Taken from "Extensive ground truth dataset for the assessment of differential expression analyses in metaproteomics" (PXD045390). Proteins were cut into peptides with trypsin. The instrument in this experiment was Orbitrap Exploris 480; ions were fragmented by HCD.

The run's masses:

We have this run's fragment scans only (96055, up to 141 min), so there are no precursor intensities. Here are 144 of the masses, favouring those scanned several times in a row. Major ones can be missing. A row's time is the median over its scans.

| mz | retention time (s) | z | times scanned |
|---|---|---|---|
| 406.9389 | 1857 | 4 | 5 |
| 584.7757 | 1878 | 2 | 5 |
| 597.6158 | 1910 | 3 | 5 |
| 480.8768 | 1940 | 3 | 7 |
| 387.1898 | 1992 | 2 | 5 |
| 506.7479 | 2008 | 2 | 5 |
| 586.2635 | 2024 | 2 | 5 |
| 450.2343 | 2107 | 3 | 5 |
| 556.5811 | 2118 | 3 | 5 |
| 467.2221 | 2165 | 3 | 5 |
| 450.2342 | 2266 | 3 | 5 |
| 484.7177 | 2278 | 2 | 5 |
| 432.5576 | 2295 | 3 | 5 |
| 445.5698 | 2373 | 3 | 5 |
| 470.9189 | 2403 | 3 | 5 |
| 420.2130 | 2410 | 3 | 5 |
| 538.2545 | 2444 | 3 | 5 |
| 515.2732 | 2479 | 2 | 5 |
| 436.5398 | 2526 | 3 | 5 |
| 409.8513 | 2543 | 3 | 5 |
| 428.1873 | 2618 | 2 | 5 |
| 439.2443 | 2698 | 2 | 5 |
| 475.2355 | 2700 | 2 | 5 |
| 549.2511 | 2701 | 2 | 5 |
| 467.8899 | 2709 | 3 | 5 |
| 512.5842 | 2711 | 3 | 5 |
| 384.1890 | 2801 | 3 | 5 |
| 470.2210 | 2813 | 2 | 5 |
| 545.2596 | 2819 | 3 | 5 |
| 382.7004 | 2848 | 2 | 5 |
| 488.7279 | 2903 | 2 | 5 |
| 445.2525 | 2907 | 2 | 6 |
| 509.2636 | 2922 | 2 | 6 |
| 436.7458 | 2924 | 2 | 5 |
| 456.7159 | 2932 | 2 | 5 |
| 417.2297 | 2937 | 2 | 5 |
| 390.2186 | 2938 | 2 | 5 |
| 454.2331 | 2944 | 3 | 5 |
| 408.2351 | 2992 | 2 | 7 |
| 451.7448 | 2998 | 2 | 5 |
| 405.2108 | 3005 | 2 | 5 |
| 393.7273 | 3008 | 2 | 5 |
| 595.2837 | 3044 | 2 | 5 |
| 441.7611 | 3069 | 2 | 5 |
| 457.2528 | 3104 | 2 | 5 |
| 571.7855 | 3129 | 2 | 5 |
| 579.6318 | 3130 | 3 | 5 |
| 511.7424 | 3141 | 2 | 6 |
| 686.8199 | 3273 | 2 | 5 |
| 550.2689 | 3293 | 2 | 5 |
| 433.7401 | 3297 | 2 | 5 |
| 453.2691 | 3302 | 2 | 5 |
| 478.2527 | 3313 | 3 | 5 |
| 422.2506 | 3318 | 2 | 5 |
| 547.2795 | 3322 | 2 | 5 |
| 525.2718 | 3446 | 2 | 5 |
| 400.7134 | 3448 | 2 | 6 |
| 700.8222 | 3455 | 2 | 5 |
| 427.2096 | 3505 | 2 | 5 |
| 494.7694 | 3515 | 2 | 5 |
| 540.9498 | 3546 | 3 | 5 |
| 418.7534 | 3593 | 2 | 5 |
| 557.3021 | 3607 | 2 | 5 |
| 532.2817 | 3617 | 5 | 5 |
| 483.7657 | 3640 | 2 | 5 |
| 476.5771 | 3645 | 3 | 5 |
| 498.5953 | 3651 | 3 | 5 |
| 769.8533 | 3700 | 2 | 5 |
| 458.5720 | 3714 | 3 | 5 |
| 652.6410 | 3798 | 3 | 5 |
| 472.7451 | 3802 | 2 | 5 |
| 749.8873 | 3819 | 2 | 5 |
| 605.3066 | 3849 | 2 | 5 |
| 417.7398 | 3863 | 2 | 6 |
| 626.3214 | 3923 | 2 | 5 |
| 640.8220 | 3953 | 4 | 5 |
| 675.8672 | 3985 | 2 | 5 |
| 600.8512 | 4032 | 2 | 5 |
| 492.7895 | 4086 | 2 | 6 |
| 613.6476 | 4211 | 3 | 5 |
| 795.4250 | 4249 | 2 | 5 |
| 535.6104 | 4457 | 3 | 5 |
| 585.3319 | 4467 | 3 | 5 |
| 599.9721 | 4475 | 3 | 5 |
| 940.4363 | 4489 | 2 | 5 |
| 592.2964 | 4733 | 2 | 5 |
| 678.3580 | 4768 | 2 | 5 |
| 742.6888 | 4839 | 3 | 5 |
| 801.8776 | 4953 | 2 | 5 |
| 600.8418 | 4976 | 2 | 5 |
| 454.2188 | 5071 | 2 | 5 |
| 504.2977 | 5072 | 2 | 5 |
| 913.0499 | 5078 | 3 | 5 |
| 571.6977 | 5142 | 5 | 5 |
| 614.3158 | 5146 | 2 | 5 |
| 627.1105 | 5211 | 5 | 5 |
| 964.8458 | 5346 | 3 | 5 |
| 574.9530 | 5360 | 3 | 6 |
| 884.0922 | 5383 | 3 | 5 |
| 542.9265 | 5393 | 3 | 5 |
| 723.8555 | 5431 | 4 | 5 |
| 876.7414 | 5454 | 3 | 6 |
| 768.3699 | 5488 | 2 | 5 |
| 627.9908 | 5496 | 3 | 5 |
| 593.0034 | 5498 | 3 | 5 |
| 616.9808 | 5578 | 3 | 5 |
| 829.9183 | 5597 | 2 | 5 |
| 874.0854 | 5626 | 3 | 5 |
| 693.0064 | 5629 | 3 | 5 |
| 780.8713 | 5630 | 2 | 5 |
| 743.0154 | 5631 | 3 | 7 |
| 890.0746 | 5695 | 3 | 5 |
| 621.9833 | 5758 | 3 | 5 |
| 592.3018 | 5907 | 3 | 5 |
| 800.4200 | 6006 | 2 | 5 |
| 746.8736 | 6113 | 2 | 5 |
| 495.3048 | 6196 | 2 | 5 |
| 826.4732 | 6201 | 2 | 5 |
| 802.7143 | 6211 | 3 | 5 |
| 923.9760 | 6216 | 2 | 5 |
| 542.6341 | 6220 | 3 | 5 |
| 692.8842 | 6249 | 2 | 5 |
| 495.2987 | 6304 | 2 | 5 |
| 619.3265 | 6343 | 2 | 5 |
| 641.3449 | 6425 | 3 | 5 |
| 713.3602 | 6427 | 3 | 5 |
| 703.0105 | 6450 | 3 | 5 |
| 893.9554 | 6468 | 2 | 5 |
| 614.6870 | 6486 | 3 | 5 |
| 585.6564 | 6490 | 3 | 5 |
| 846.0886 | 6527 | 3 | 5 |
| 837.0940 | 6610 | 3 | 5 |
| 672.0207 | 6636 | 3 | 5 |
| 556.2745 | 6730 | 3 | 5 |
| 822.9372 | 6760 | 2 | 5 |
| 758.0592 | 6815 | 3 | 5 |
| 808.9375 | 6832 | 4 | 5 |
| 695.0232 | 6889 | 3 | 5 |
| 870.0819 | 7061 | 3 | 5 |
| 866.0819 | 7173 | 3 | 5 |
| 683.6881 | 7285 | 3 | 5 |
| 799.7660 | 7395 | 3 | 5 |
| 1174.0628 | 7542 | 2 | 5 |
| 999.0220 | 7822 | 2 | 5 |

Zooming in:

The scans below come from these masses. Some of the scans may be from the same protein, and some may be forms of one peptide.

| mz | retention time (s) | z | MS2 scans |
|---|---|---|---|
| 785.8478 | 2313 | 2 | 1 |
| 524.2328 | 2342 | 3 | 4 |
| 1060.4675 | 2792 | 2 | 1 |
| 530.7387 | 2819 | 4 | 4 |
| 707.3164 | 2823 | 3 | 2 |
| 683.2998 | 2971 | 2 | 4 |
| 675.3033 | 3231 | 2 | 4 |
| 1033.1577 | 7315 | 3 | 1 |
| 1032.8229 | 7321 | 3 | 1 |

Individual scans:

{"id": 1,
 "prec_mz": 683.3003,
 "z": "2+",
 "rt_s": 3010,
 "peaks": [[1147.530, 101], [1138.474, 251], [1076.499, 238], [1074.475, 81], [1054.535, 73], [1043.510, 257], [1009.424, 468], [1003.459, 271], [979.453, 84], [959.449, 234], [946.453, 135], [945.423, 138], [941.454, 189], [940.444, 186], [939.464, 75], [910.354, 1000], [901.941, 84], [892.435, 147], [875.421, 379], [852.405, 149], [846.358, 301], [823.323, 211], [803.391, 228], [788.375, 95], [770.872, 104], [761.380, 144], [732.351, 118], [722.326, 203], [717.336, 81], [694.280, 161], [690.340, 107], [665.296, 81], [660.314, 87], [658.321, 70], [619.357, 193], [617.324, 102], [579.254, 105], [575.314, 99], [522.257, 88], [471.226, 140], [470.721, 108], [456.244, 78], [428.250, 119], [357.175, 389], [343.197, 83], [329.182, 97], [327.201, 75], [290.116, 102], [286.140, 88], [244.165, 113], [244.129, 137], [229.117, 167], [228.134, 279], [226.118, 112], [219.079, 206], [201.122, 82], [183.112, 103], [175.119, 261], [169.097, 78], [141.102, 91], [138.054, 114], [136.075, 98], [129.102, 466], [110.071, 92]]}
Peak assignments: 175.12 = y1 +R, 579.25 = y4 +EM(ox)Q, 694.28 = y5 +D, 823.32 = y6 +E, 910.35 = y7 +S, 1009.42 = y8 +V, 1138.47 = y9 +E, 228.13 = b3 +AGV, 357.18 = b4 +E, 456.24 = b5 +V, 846.36 = y7-CH4SO, 945.42 = y8-CH4SO, 329.18 = a4, 428.25 = a5, 286.14 = internal-GVE
Best match: AGVEVSEDEM(ox)QR
Confidence: 99%
Alternatives: nothing close
Apparently also in the isolation window: NREIM(ox)GATNPANADEGTIR [z=3] - 575.31 = y5, 660.31 = b5, 690.34 = y6, 717.34 = b6, 761.38 = y7, 788.38 = b7, 875.42 = y8, 946.45 = y9, 1003.46 = b9, 1043.51 = y10

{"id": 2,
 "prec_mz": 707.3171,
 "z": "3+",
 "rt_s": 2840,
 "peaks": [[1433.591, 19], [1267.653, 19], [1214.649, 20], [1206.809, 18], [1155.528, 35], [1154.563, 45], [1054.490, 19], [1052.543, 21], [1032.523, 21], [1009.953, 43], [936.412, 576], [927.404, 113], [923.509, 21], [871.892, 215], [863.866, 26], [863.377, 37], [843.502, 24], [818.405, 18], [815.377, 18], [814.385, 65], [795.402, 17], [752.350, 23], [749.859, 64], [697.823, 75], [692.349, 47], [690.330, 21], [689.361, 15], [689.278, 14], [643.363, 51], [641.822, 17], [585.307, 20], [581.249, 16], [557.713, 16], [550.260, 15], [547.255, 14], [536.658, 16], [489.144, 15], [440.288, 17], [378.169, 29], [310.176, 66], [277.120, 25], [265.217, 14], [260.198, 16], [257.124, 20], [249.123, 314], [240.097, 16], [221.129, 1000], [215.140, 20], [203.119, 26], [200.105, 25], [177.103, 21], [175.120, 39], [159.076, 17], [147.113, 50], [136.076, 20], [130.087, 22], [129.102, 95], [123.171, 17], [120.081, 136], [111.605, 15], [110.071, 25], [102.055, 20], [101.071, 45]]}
Peak assignments: 147.11 = y1 +K, 310.18 = y2 +Y, 795.40 = y6, 923.51 = y7 +K, 1052.54 = y8 +E, 641.82 = y10++ +TE, 692.35 = y11++ +T, 749.86 = y12++ +D, 814.39 = y13++ +E, 871.89 = y14++ +D, 936.41 = y15++ +E, 1009.95 = y16++ +F, 249.12 = b2 +TF, 378.17 = b3 +E, 129.10 = y1-H2O, 130.09 = y1-NH3, 550.26 = y4-H2O, 863.38 = y14-NH3++, 927.40 = y15-H2O++, 221.13 = a2, 277.12 = internal-FE, 102.06 = immonium E, 120.08 = immonium F, 136.08 = immonium Y
Best match: TFEDEDTTEEKAREEYK
Confidence: 99%
Alternatives: nothing close

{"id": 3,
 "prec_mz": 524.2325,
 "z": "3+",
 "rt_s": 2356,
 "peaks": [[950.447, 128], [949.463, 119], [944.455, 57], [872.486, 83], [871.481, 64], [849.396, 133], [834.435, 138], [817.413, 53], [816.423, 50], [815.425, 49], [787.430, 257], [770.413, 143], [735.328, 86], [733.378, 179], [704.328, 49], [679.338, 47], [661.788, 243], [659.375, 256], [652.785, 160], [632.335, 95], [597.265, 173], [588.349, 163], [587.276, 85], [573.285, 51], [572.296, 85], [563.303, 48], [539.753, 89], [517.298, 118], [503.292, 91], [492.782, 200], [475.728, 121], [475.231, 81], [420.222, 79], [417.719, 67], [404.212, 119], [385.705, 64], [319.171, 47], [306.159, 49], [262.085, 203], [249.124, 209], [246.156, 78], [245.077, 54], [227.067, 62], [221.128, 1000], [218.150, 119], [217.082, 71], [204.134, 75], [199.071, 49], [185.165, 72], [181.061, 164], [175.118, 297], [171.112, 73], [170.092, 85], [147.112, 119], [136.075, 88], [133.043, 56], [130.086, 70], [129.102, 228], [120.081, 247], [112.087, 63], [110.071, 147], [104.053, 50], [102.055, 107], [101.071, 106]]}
Relative to scan 2, the neutral mass is about 549.25 Da lighter. Shared peaks include scan 2's b2. Moved by the same mass, divided by the ion's charge: that scan's y8 to 503.29 (y4 here), y11++ to 417.72 (y7++ here), y12++ to 475.23 (y8++ here), y13++ to 539.75 (y9++ here), y14++ to 597.27 (y10++ here).
Peak assignments: 175.12 = y1 +R, 246.16 = y2 +A, 503.29 = y4 +EK, 632.34 = y5 +E, 733.38 = y6 +T, 834.44 = y7 +T, 417.72 = y7++, 949.46 = y8 +D, 475.23 = y8++, 539.75 = y9++ +E, 597.27 = y10++ +D, 661.79 = y11++ +E, 735.33 = y12++ +F, 249.12 = b2 +TF, 816.42 = y7-H2O, 817.41 = y7-NH3, 652.79 = y11-H2O++, 221.13 = a2, 199.07 = internal-DT-H2O, 217.08 = internal-DT, 227.07 = internal-ED-H2O, 245.08 = internal-ED, 102.06 = immonium E, 112.09 = immonium R-NH3, 120.08 = immonium F
Best match: TFEDEDTTEEKAR
Confidence: 99%
Alternatives: nothing close
Apparently also in the isolation window: NM(ox)QAALGEAK [z=2] - 147.11 = y1, 218.15 = y2, 262.09 = b2, 404.21 = y4, 517.30 = y5, 659.38 = y7, 787.43 = y8

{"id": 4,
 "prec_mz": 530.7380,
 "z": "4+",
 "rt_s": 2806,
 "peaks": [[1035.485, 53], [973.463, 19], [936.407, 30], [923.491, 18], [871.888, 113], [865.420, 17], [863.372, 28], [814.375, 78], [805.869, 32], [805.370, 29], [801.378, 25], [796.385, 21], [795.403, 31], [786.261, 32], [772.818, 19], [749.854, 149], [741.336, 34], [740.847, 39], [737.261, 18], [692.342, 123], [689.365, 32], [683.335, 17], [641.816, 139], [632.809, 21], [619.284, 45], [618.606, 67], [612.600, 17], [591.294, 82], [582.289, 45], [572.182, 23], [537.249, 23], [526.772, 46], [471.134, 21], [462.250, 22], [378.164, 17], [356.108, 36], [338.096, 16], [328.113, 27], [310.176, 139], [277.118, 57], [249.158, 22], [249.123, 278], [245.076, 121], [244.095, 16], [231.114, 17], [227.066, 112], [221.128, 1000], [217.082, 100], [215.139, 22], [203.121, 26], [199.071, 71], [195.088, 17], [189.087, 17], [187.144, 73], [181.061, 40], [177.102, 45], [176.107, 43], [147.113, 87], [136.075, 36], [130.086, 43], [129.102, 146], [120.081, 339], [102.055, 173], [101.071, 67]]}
The same neutral mass as scan 2, in a different charge state. Shared peaks include scan 2's y6, y7, y10++, y11++, y12++, y13++, y14++ and y15++.
Peak assignments: 147.11 = y1 +K, 310.18 = y2 +Y, 795.40 = y6, 923.49 = y7 +K, 462.25 = y7++, 526.77 = y8++ +E, 591.29 = y9++ +E, 641.82 = y10++ +T, 692.34 = y11++ +T, 749.85 = y12++ +D, 814.38 = y13++ +E, 871.89 = y14++ +D, 936.41 = y15++ +E, 249.12 = b2 +TF, 378.16 = b3 +E, 737.26 = b6 +DED, 129.10 = y1-H2O, 130.09 = y1-NH3, 582.29 = y9-H2O++, 632.81 = y10-H2O++, 683.34 = y11-H2O++, 740.85 = y12-H2O++, 741.34 = y12-NH3++, 805.37 = y13-H2O++, 805.87 = y13-NH3++, 863.37 = y14-NH3++, 231.11 = b2-H2O, 221.13 = a2, 189.09 = internal-DT-CO, 199.07 = internal-DT-H2O, 217.08 = internal-DT, 227.07 = internal-ED-H2O, 245.08 = internal-ED, 277.12 = internal-FE, 102.06 = immonium E, 120.08 = immonium F, 136.08 = immonium Y
Best match: TFEDEDTTEEKAREEYK
Confidence: 99%
Alternatives: nothing close

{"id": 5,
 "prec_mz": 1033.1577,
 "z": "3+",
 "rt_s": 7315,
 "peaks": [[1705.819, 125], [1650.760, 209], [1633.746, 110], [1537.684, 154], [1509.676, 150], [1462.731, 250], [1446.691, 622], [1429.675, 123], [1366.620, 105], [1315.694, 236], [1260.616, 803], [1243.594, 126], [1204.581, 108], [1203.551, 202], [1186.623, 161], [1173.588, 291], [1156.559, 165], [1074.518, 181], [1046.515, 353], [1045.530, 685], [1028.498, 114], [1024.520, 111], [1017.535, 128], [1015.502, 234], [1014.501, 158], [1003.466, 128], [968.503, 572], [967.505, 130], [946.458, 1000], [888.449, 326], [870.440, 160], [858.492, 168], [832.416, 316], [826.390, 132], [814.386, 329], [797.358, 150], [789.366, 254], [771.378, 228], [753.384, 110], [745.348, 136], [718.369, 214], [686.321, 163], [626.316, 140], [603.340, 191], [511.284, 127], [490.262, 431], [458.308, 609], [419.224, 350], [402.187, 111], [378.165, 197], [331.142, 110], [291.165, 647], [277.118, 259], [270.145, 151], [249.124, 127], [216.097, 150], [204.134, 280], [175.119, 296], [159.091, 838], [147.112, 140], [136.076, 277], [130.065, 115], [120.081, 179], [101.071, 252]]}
Peak assignments: 147.11 = y1 +K, 204.13 = y2 +G, 291.17 = y3 +S, 419.22 = y4 +Q, 490.26 = y5 +A, 603.34 = y6 +L, 718.37 = y7 +D, 832.42 = y8 +N, 946.46 = y9 +N, 1045.53 = y10 +V, 1173.59 = y11 +Q, 1260.62 = y12 +S, 1446.69 = y13 +W, 277.12 = b2 +FE, 378.17 = b3 +T, 789.37 = b7, 888.45 = b8 +V, 1003.47 = b9 +D, 1074.52 = b10 +A, 1203.55 = b11 +E, 1366.62 = b12 +Y, 1537.68 = b14 +NG, 1650.76 = b15 +I, 1028.50 = y10-NH3, 1156.56 = y11-NH3, 1243.59 = y12-NH3, 1429.68 = y13-NH3, 771.38 = b7-H2O, 870.44 = b8-H2O, 1633.75 = b15-NH3, 249.12 = a2, 1046.52 = a10, 1509.68 = a14, 216.10 = internal-SQ, 511.28 = internal-PNSLV, 626.32 = internal-PNSLVD, 101.07 = immonium Q, 120.08 = immonium F, 136.08 = immonium Y, 159.09 = immonium W
Best match: FETPNSLVDAEYNGIWSQVNNDLAQSGK at M+1
Confidence: 95%
Alternatives: nothing close

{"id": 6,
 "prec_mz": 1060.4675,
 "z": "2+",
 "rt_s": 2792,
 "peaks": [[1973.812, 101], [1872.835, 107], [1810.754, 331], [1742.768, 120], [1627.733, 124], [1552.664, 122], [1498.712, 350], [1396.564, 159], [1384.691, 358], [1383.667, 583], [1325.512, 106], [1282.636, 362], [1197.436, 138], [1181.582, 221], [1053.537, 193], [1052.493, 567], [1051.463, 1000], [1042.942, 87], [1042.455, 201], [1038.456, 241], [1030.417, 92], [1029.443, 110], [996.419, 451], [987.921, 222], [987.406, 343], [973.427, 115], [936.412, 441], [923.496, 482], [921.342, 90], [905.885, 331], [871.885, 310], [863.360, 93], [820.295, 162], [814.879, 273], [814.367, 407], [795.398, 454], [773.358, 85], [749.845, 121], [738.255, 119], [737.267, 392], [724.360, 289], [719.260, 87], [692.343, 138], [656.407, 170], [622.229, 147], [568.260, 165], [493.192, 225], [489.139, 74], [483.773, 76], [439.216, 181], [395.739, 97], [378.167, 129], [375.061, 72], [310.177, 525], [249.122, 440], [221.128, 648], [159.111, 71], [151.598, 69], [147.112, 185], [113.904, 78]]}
Same neutral mass as scan 4, in a different charge state and at about the same time. The peaks in common include that scan's y2, y6, y7, y11++, y12++, y13++, y14++ and y15++.
Peak assignments: 147.11 = y1 +K, 310.18 = y2 +Y, 439.22 = y3 +E, 568.26 = y4 +E, 724.36 = y5 +R, 795.40 = y6 +A, 923.50 = y7 +K, 1181.58 = y9 +EE, 1282.64 = y10 +T, 1383.67 = y11 +T, 692.34 = y11++, 1498.71 = y12 +D, 749.85 = y12++, 1627.73 = y13 +E, 814.37 = y13++, 1742.77 = y14 +D, 871.89 = y14++, 936.41 = y15++ +E, 249.12 = b2 +TF, 378.17 = b3 +E, 493.19 = b4 +D, 622.23 = b5 +E, 737.27 = b6 +D, 1197.44 = b10, 1325.51 = b11 +K, 1396.56 = b12 +A, 1552.66 = b13 +R, 1810.75 = b15 +EE, 905.89 = b15++, 1973.81 = b16 +Y, 987.41 = b16++, 863.36 = y14-NH3++, 719.26 = b6-H2O, 820.30 = b7-H2O, 921.34 = b8-H2O, 221.13 = a2, 1051.46 = precursor-H2O++
Best match: TFEDEDTTEEKAREEYK
Confidence: 99%
Alternatives: nothing close

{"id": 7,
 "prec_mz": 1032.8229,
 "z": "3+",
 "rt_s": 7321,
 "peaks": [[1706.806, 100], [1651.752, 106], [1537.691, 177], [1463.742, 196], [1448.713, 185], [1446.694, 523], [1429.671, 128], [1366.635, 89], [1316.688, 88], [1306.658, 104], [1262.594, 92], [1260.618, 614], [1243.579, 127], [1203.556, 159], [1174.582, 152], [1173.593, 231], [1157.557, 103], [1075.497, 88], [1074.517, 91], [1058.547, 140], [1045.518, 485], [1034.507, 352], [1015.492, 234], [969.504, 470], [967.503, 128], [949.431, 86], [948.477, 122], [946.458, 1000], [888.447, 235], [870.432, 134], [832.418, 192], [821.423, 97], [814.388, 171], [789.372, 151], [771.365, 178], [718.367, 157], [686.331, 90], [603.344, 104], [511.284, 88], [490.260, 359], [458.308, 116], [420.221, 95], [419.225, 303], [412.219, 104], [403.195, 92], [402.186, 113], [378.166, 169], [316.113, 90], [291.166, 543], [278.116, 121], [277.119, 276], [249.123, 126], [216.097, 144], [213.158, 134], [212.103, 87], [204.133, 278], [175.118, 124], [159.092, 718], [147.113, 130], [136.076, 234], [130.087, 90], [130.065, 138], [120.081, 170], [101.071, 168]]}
Peak assignments: 147.11 = y1 +K, 204.13 = y2 +G, 291.17 = y3 +S, 419.23 = y4 +Q, 490.26 = y5 +A, 603.34 = y6 +L, 718.37 = y7 +D, 832.42 = y8 +N, 946.46 = y9 +N, 1045.52 = y10 +V, 1173.59 = y11 +Q, 1260.62 = y12 +S, 1446.69 = y13 +W, 277.12 = b2 +FE, 378.17 = b3 +T, 789.37 = b7, 888.45 = b8 +V, 1074.52 = b10 +DA, 1203.56 = b11 +E, 1366.64 = b12 +Y, 1537.69 = b14 +NG, 130.09 = y1-NH3, 1243.58 = y12-NH3, 1429.67 = y13-NH3, 771.37 = b7-H2O, 870.43 = b8-H2O, 249.12 = a2, 212.10 = internal-PN, 213.16 = internal-LV, 216.10 = internal-SQ, 278.12 = internal-YN, 316.11 = internal-DAE, 412.22 = internal-PNSL, 511.28 = internal-PNSLV, 101.07 = immonium Q, 120.08 = immonium F, 136.08 = immonium Y, 159.09 = immonium W
Best match: FETPNSLVDAEYNGIWSQVNNDLAQSGK
Confidence: 99%
Alternatives: nothing close

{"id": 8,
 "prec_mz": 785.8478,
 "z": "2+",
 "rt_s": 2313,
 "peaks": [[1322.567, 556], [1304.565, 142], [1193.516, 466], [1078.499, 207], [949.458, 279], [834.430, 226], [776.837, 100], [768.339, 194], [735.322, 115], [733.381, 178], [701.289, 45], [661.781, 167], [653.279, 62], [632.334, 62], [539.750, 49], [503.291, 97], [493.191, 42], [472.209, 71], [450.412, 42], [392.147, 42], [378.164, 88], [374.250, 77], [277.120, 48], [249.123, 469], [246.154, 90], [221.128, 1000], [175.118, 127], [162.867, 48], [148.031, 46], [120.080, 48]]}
Same neutral mass as scan 3, at another charge. The peaks in common include scan 3's y4, y5, y6, y7, y8, y9++, y11++ and y12++.
Peak assignments: 175.12 = y1 +R, 246.15 = y2 +A, 374.25 = y3 +K, 503.29 = y4 +E, 632.33 = y5 +E, 733.38 = y6 +T, 834.43 = y7 +T, 949.46 = y8 +D, 1078.50 = y9 +E, 539.75 = y9++, 1193.52 = y10 +D, 1322.57 = y11 +E, 661.78 = y11++, 735.32 = y12++ +F, 249.12 = b2 +TF, 378.16 = b3 +E, 493.19 = b4 +D, 1304.57 = y11-H2O, 653.28 = y11-NH3++, 221.13 = a2, 776.84 = precursor-H2O++, 392.15 = internal-FED, 120.08 = immonium F
Best match: TFEDEDTTEEKAR
Confidence: 99%
Alternatives: nothing close

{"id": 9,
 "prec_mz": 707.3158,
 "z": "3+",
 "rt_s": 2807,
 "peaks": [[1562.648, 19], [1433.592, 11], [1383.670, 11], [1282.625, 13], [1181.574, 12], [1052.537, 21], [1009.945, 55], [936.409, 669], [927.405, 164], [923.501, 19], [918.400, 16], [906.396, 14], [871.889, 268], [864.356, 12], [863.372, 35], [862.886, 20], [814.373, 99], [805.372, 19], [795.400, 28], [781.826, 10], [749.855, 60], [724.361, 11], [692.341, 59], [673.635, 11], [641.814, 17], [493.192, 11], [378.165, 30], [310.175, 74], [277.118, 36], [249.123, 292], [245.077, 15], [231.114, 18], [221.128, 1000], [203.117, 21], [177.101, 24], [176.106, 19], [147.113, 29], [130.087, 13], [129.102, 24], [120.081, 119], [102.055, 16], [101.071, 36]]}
Same neutral mass as scan 4, in a different charge state and at about the same time. Recurring here: that scan's y6, y7, y10++, y11++, y12++, y13++, y14++ and y15++.
Peak assignments: 147.11 = y1 +K, 310.18 = y2 +Y, 724.36 = y5 +REE, 795.40 = y6 +A, 923.50 = y7 +K, 1052.54 = y8 +E, 1181.57 = y9 +E, 1282.63 = y10 +T, 641.81 = y10++, 1383.67 = y11 +T, 692.34 = y11++, 749.86 = y12++ +D, 814.37 = y13++ +E, 871.89 = y14++ +D, 936.41 = y15++ +E, 1009.95 = y16++ +F, 673.64 = y16+++, 249.12 = b2 +TF, 378.17 = b3 +E, 493.19 = b4 +D, 129.10 = y1-H2O, 130.09 = y1-NH3, 805.37 = y13-H2O++, 862.89 = y14-H2O++, 863.37 = y14-NH3++, 927.41 = y15-H2O++, 231.11 = b2-H2O, 221.13 = a2, 245.08 = internal-ED, 277.12 = internal-FE, 102.06 = immonium E, 120.08 = immonium F
Best match: TFEDEDTTEEKAREEYK
Confidence: 99%
Alternatives: nothing close

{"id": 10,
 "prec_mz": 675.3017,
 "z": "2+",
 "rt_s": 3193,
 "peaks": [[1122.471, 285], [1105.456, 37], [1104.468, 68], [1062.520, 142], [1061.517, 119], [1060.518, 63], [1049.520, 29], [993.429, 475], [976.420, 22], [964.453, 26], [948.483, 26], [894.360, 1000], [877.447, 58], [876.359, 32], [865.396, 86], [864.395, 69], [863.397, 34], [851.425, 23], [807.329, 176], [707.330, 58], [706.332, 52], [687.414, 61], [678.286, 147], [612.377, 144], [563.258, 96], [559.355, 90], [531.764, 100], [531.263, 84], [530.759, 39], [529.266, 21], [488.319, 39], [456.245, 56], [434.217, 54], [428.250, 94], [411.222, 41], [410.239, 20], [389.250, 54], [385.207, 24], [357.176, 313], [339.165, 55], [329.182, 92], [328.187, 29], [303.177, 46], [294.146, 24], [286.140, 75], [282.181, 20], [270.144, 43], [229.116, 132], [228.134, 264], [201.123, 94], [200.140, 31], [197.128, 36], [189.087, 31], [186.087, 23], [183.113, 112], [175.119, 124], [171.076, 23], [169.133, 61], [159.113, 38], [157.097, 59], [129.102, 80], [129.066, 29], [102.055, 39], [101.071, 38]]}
Compared with scan 1, this peptide measures about 16.00 Da lighter. The peaks in common include that scan's b3, b4, b5 and y1. Shifted by that mass: that scan's y4 to 563.26, y5 to 678.29, y6 to 807.33, y7 to 894.36, y8 to 993.43.
Peak assignments: 175.12 = y1 +R, 303.18 = y2 +Q, 434.22 = y3 +M, 563.26 = y4 +E, 678.29 = y5 +D, 807.33 = y6 +E, 894.36 = y7 +S, 993.43 = y8 +V, 1122.47 = y9 +E, 129.07 = b2 +AG, 228.13 = b3 +V, 357.18 = b4 +E, 456.25 = b5 +V, 1104.47 = y9-H2O, 339.17 = b4-H2O, 101.07 = a2, 200.14 = a3, 329.18 = a4, 428.25 = a5, 129.10 = internal-GV-CO, 157.10 = internal-GV, 201.12 = internal-VE-CO, 229.12 = internal-VE, 286.14 = internal-GVE, 328.19 = internal-VEV, 385.21 = internal-GVEV, 102.06 = immonium E
Best match: AGVEVSEDEMQR
Confidence: 99%
Alternatives: nothing close
Apparently also in the isolation window: KSQTFSTAEDNQQAVTIR [z=3] - 389.25 = y3, 488.32 = y4, 559.36 = y5, 687.41 = y6, 851.43 = b8

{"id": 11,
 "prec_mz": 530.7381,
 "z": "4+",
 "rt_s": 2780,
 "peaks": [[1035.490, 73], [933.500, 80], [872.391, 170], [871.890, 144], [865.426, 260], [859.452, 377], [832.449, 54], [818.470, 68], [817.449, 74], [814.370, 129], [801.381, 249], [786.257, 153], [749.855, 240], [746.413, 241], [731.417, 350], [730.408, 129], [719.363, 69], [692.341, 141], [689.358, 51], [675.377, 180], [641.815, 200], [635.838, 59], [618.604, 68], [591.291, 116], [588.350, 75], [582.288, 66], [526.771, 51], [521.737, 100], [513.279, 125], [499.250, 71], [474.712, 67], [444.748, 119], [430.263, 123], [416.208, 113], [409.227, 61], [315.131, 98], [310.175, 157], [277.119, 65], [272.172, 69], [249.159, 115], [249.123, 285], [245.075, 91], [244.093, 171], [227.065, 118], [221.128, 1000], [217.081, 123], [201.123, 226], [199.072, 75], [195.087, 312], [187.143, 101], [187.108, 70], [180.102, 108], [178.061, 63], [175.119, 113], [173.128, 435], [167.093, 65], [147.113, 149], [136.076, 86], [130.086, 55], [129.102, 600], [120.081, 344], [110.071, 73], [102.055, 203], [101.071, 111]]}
The same precursor as scan 4 and at about the same time. Recurring here: that scan's y2, y8++, y9++, y10++, y11++, y12++, y13++ and y14++.
Peak assignments: 147.11 = y1 +K, 310.18 = y2 +Y, 526.77 = y8++, 591.29 = y9++ +E, 641.82 = y10++ +T, 692.34 = y11++ +T, 749.86 = y12++ +D, 814.37 = y13++ +E, 871.89 = y14++ +D, 249.12 = b2 +TF, 129.10 = y1-H2O, 130.09 = y1-NH3, 582.29 = y9-H2O++, 221.13 = a2, 102.06 = immonium E, 120.08 = immonium F, 136.08 = immonium Y, 872.39 = y14++ isotope
Best match: TFEDEDTTEEKAREEYK
Confidence: 99%
Alternatives: nothing close

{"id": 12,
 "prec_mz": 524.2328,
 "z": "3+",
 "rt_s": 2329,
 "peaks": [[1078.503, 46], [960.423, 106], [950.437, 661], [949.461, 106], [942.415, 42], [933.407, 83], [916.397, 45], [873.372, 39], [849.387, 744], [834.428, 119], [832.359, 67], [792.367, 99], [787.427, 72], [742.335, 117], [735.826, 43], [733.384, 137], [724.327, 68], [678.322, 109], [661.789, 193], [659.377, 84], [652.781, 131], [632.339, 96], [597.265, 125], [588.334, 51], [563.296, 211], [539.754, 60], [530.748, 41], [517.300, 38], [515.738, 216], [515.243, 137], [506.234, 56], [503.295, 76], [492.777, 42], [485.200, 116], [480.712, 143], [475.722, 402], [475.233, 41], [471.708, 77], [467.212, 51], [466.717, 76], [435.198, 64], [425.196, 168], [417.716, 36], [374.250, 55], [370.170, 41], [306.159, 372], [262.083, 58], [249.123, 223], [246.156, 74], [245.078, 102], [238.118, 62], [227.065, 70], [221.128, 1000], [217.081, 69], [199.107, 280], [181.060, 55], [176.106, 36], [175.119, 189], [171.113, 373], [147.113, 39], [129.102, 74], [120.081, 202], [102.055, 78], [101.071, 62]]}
Same precursor as scan 3 and at about the same time. Recurring here: scan 3's y6, y7, y7++, y8, y8++, y9++, y10++ and y11++.
Peak assignments: 175.12 = y1 +R, 246.16 = y2 +A, 374.25 = y3 +K, 503.30 = y4 +E, 632.34 = y5 +E, 733.38 = y6 +T, 834.43 = y7 +T, 417.72 = y7++, 949.46 = y8 +D, 475.23 = y8++, 1078.50 = y9 +E, 539.75 = y9++, 597.27 = y10++ +D, 661.79 = y11++ +E, 249.12 = b2 +TF, 466.72 = y8-NH3++, 530.75 = y9-H2O++, 652.78 = y11-H2O++, 221.13 = a2, 102.06 = immonium E, 120.08 = immonium F
Best match: TFEDEDTTEEKAR
Confidence: 99%
Alternatives: nothing close
Apparently also in the isolation window: NM(ox)QAALGEAK [z=2] - 147.11 = y1, 262.08 = b2, 517.30 = y5, 588.33 = y6, 659.38 = y7, 787.43 = y8

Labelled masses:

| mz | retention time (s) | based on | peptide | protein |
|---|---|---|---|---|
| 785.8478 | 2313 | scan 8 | TFEDEDTTEEKAR | tig |
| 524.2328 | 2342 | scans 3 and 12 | TFEDEDTTEEKAR | tig |
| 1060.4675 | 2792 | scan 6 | TFEDEDTTEEKAREEYK | tig |
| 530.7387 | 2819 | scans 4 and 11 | TFEDEDTTEEKAREEYK | tig |
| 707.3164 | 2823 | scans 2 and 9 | TFEDEDTTEEKAREEYK | tig |
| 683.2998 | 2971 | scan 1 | AGVEVSEDEM(ox)QR | tig |
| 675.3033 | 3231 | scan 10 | AGVEVSEDEMQR | tig |
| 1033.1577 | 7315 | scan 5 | FETPNSLVDAEYNGIWSQVNNDLAQSGK at M+1 | tig |
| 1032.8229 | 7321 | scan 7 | FETPNSLVDAEYNGIWSQVNNDLAQSGK | tig |

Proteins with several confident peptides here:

- Scans 1, 2, 3, 4, 5, 6, 7, 8, 9, 10, 11 and 12: 4 peptides of Trigger factor (tig, Q1MHK9, Rhizobium johnstonii). These scans cover residues 306-350 and 370-381 of its 494 residues.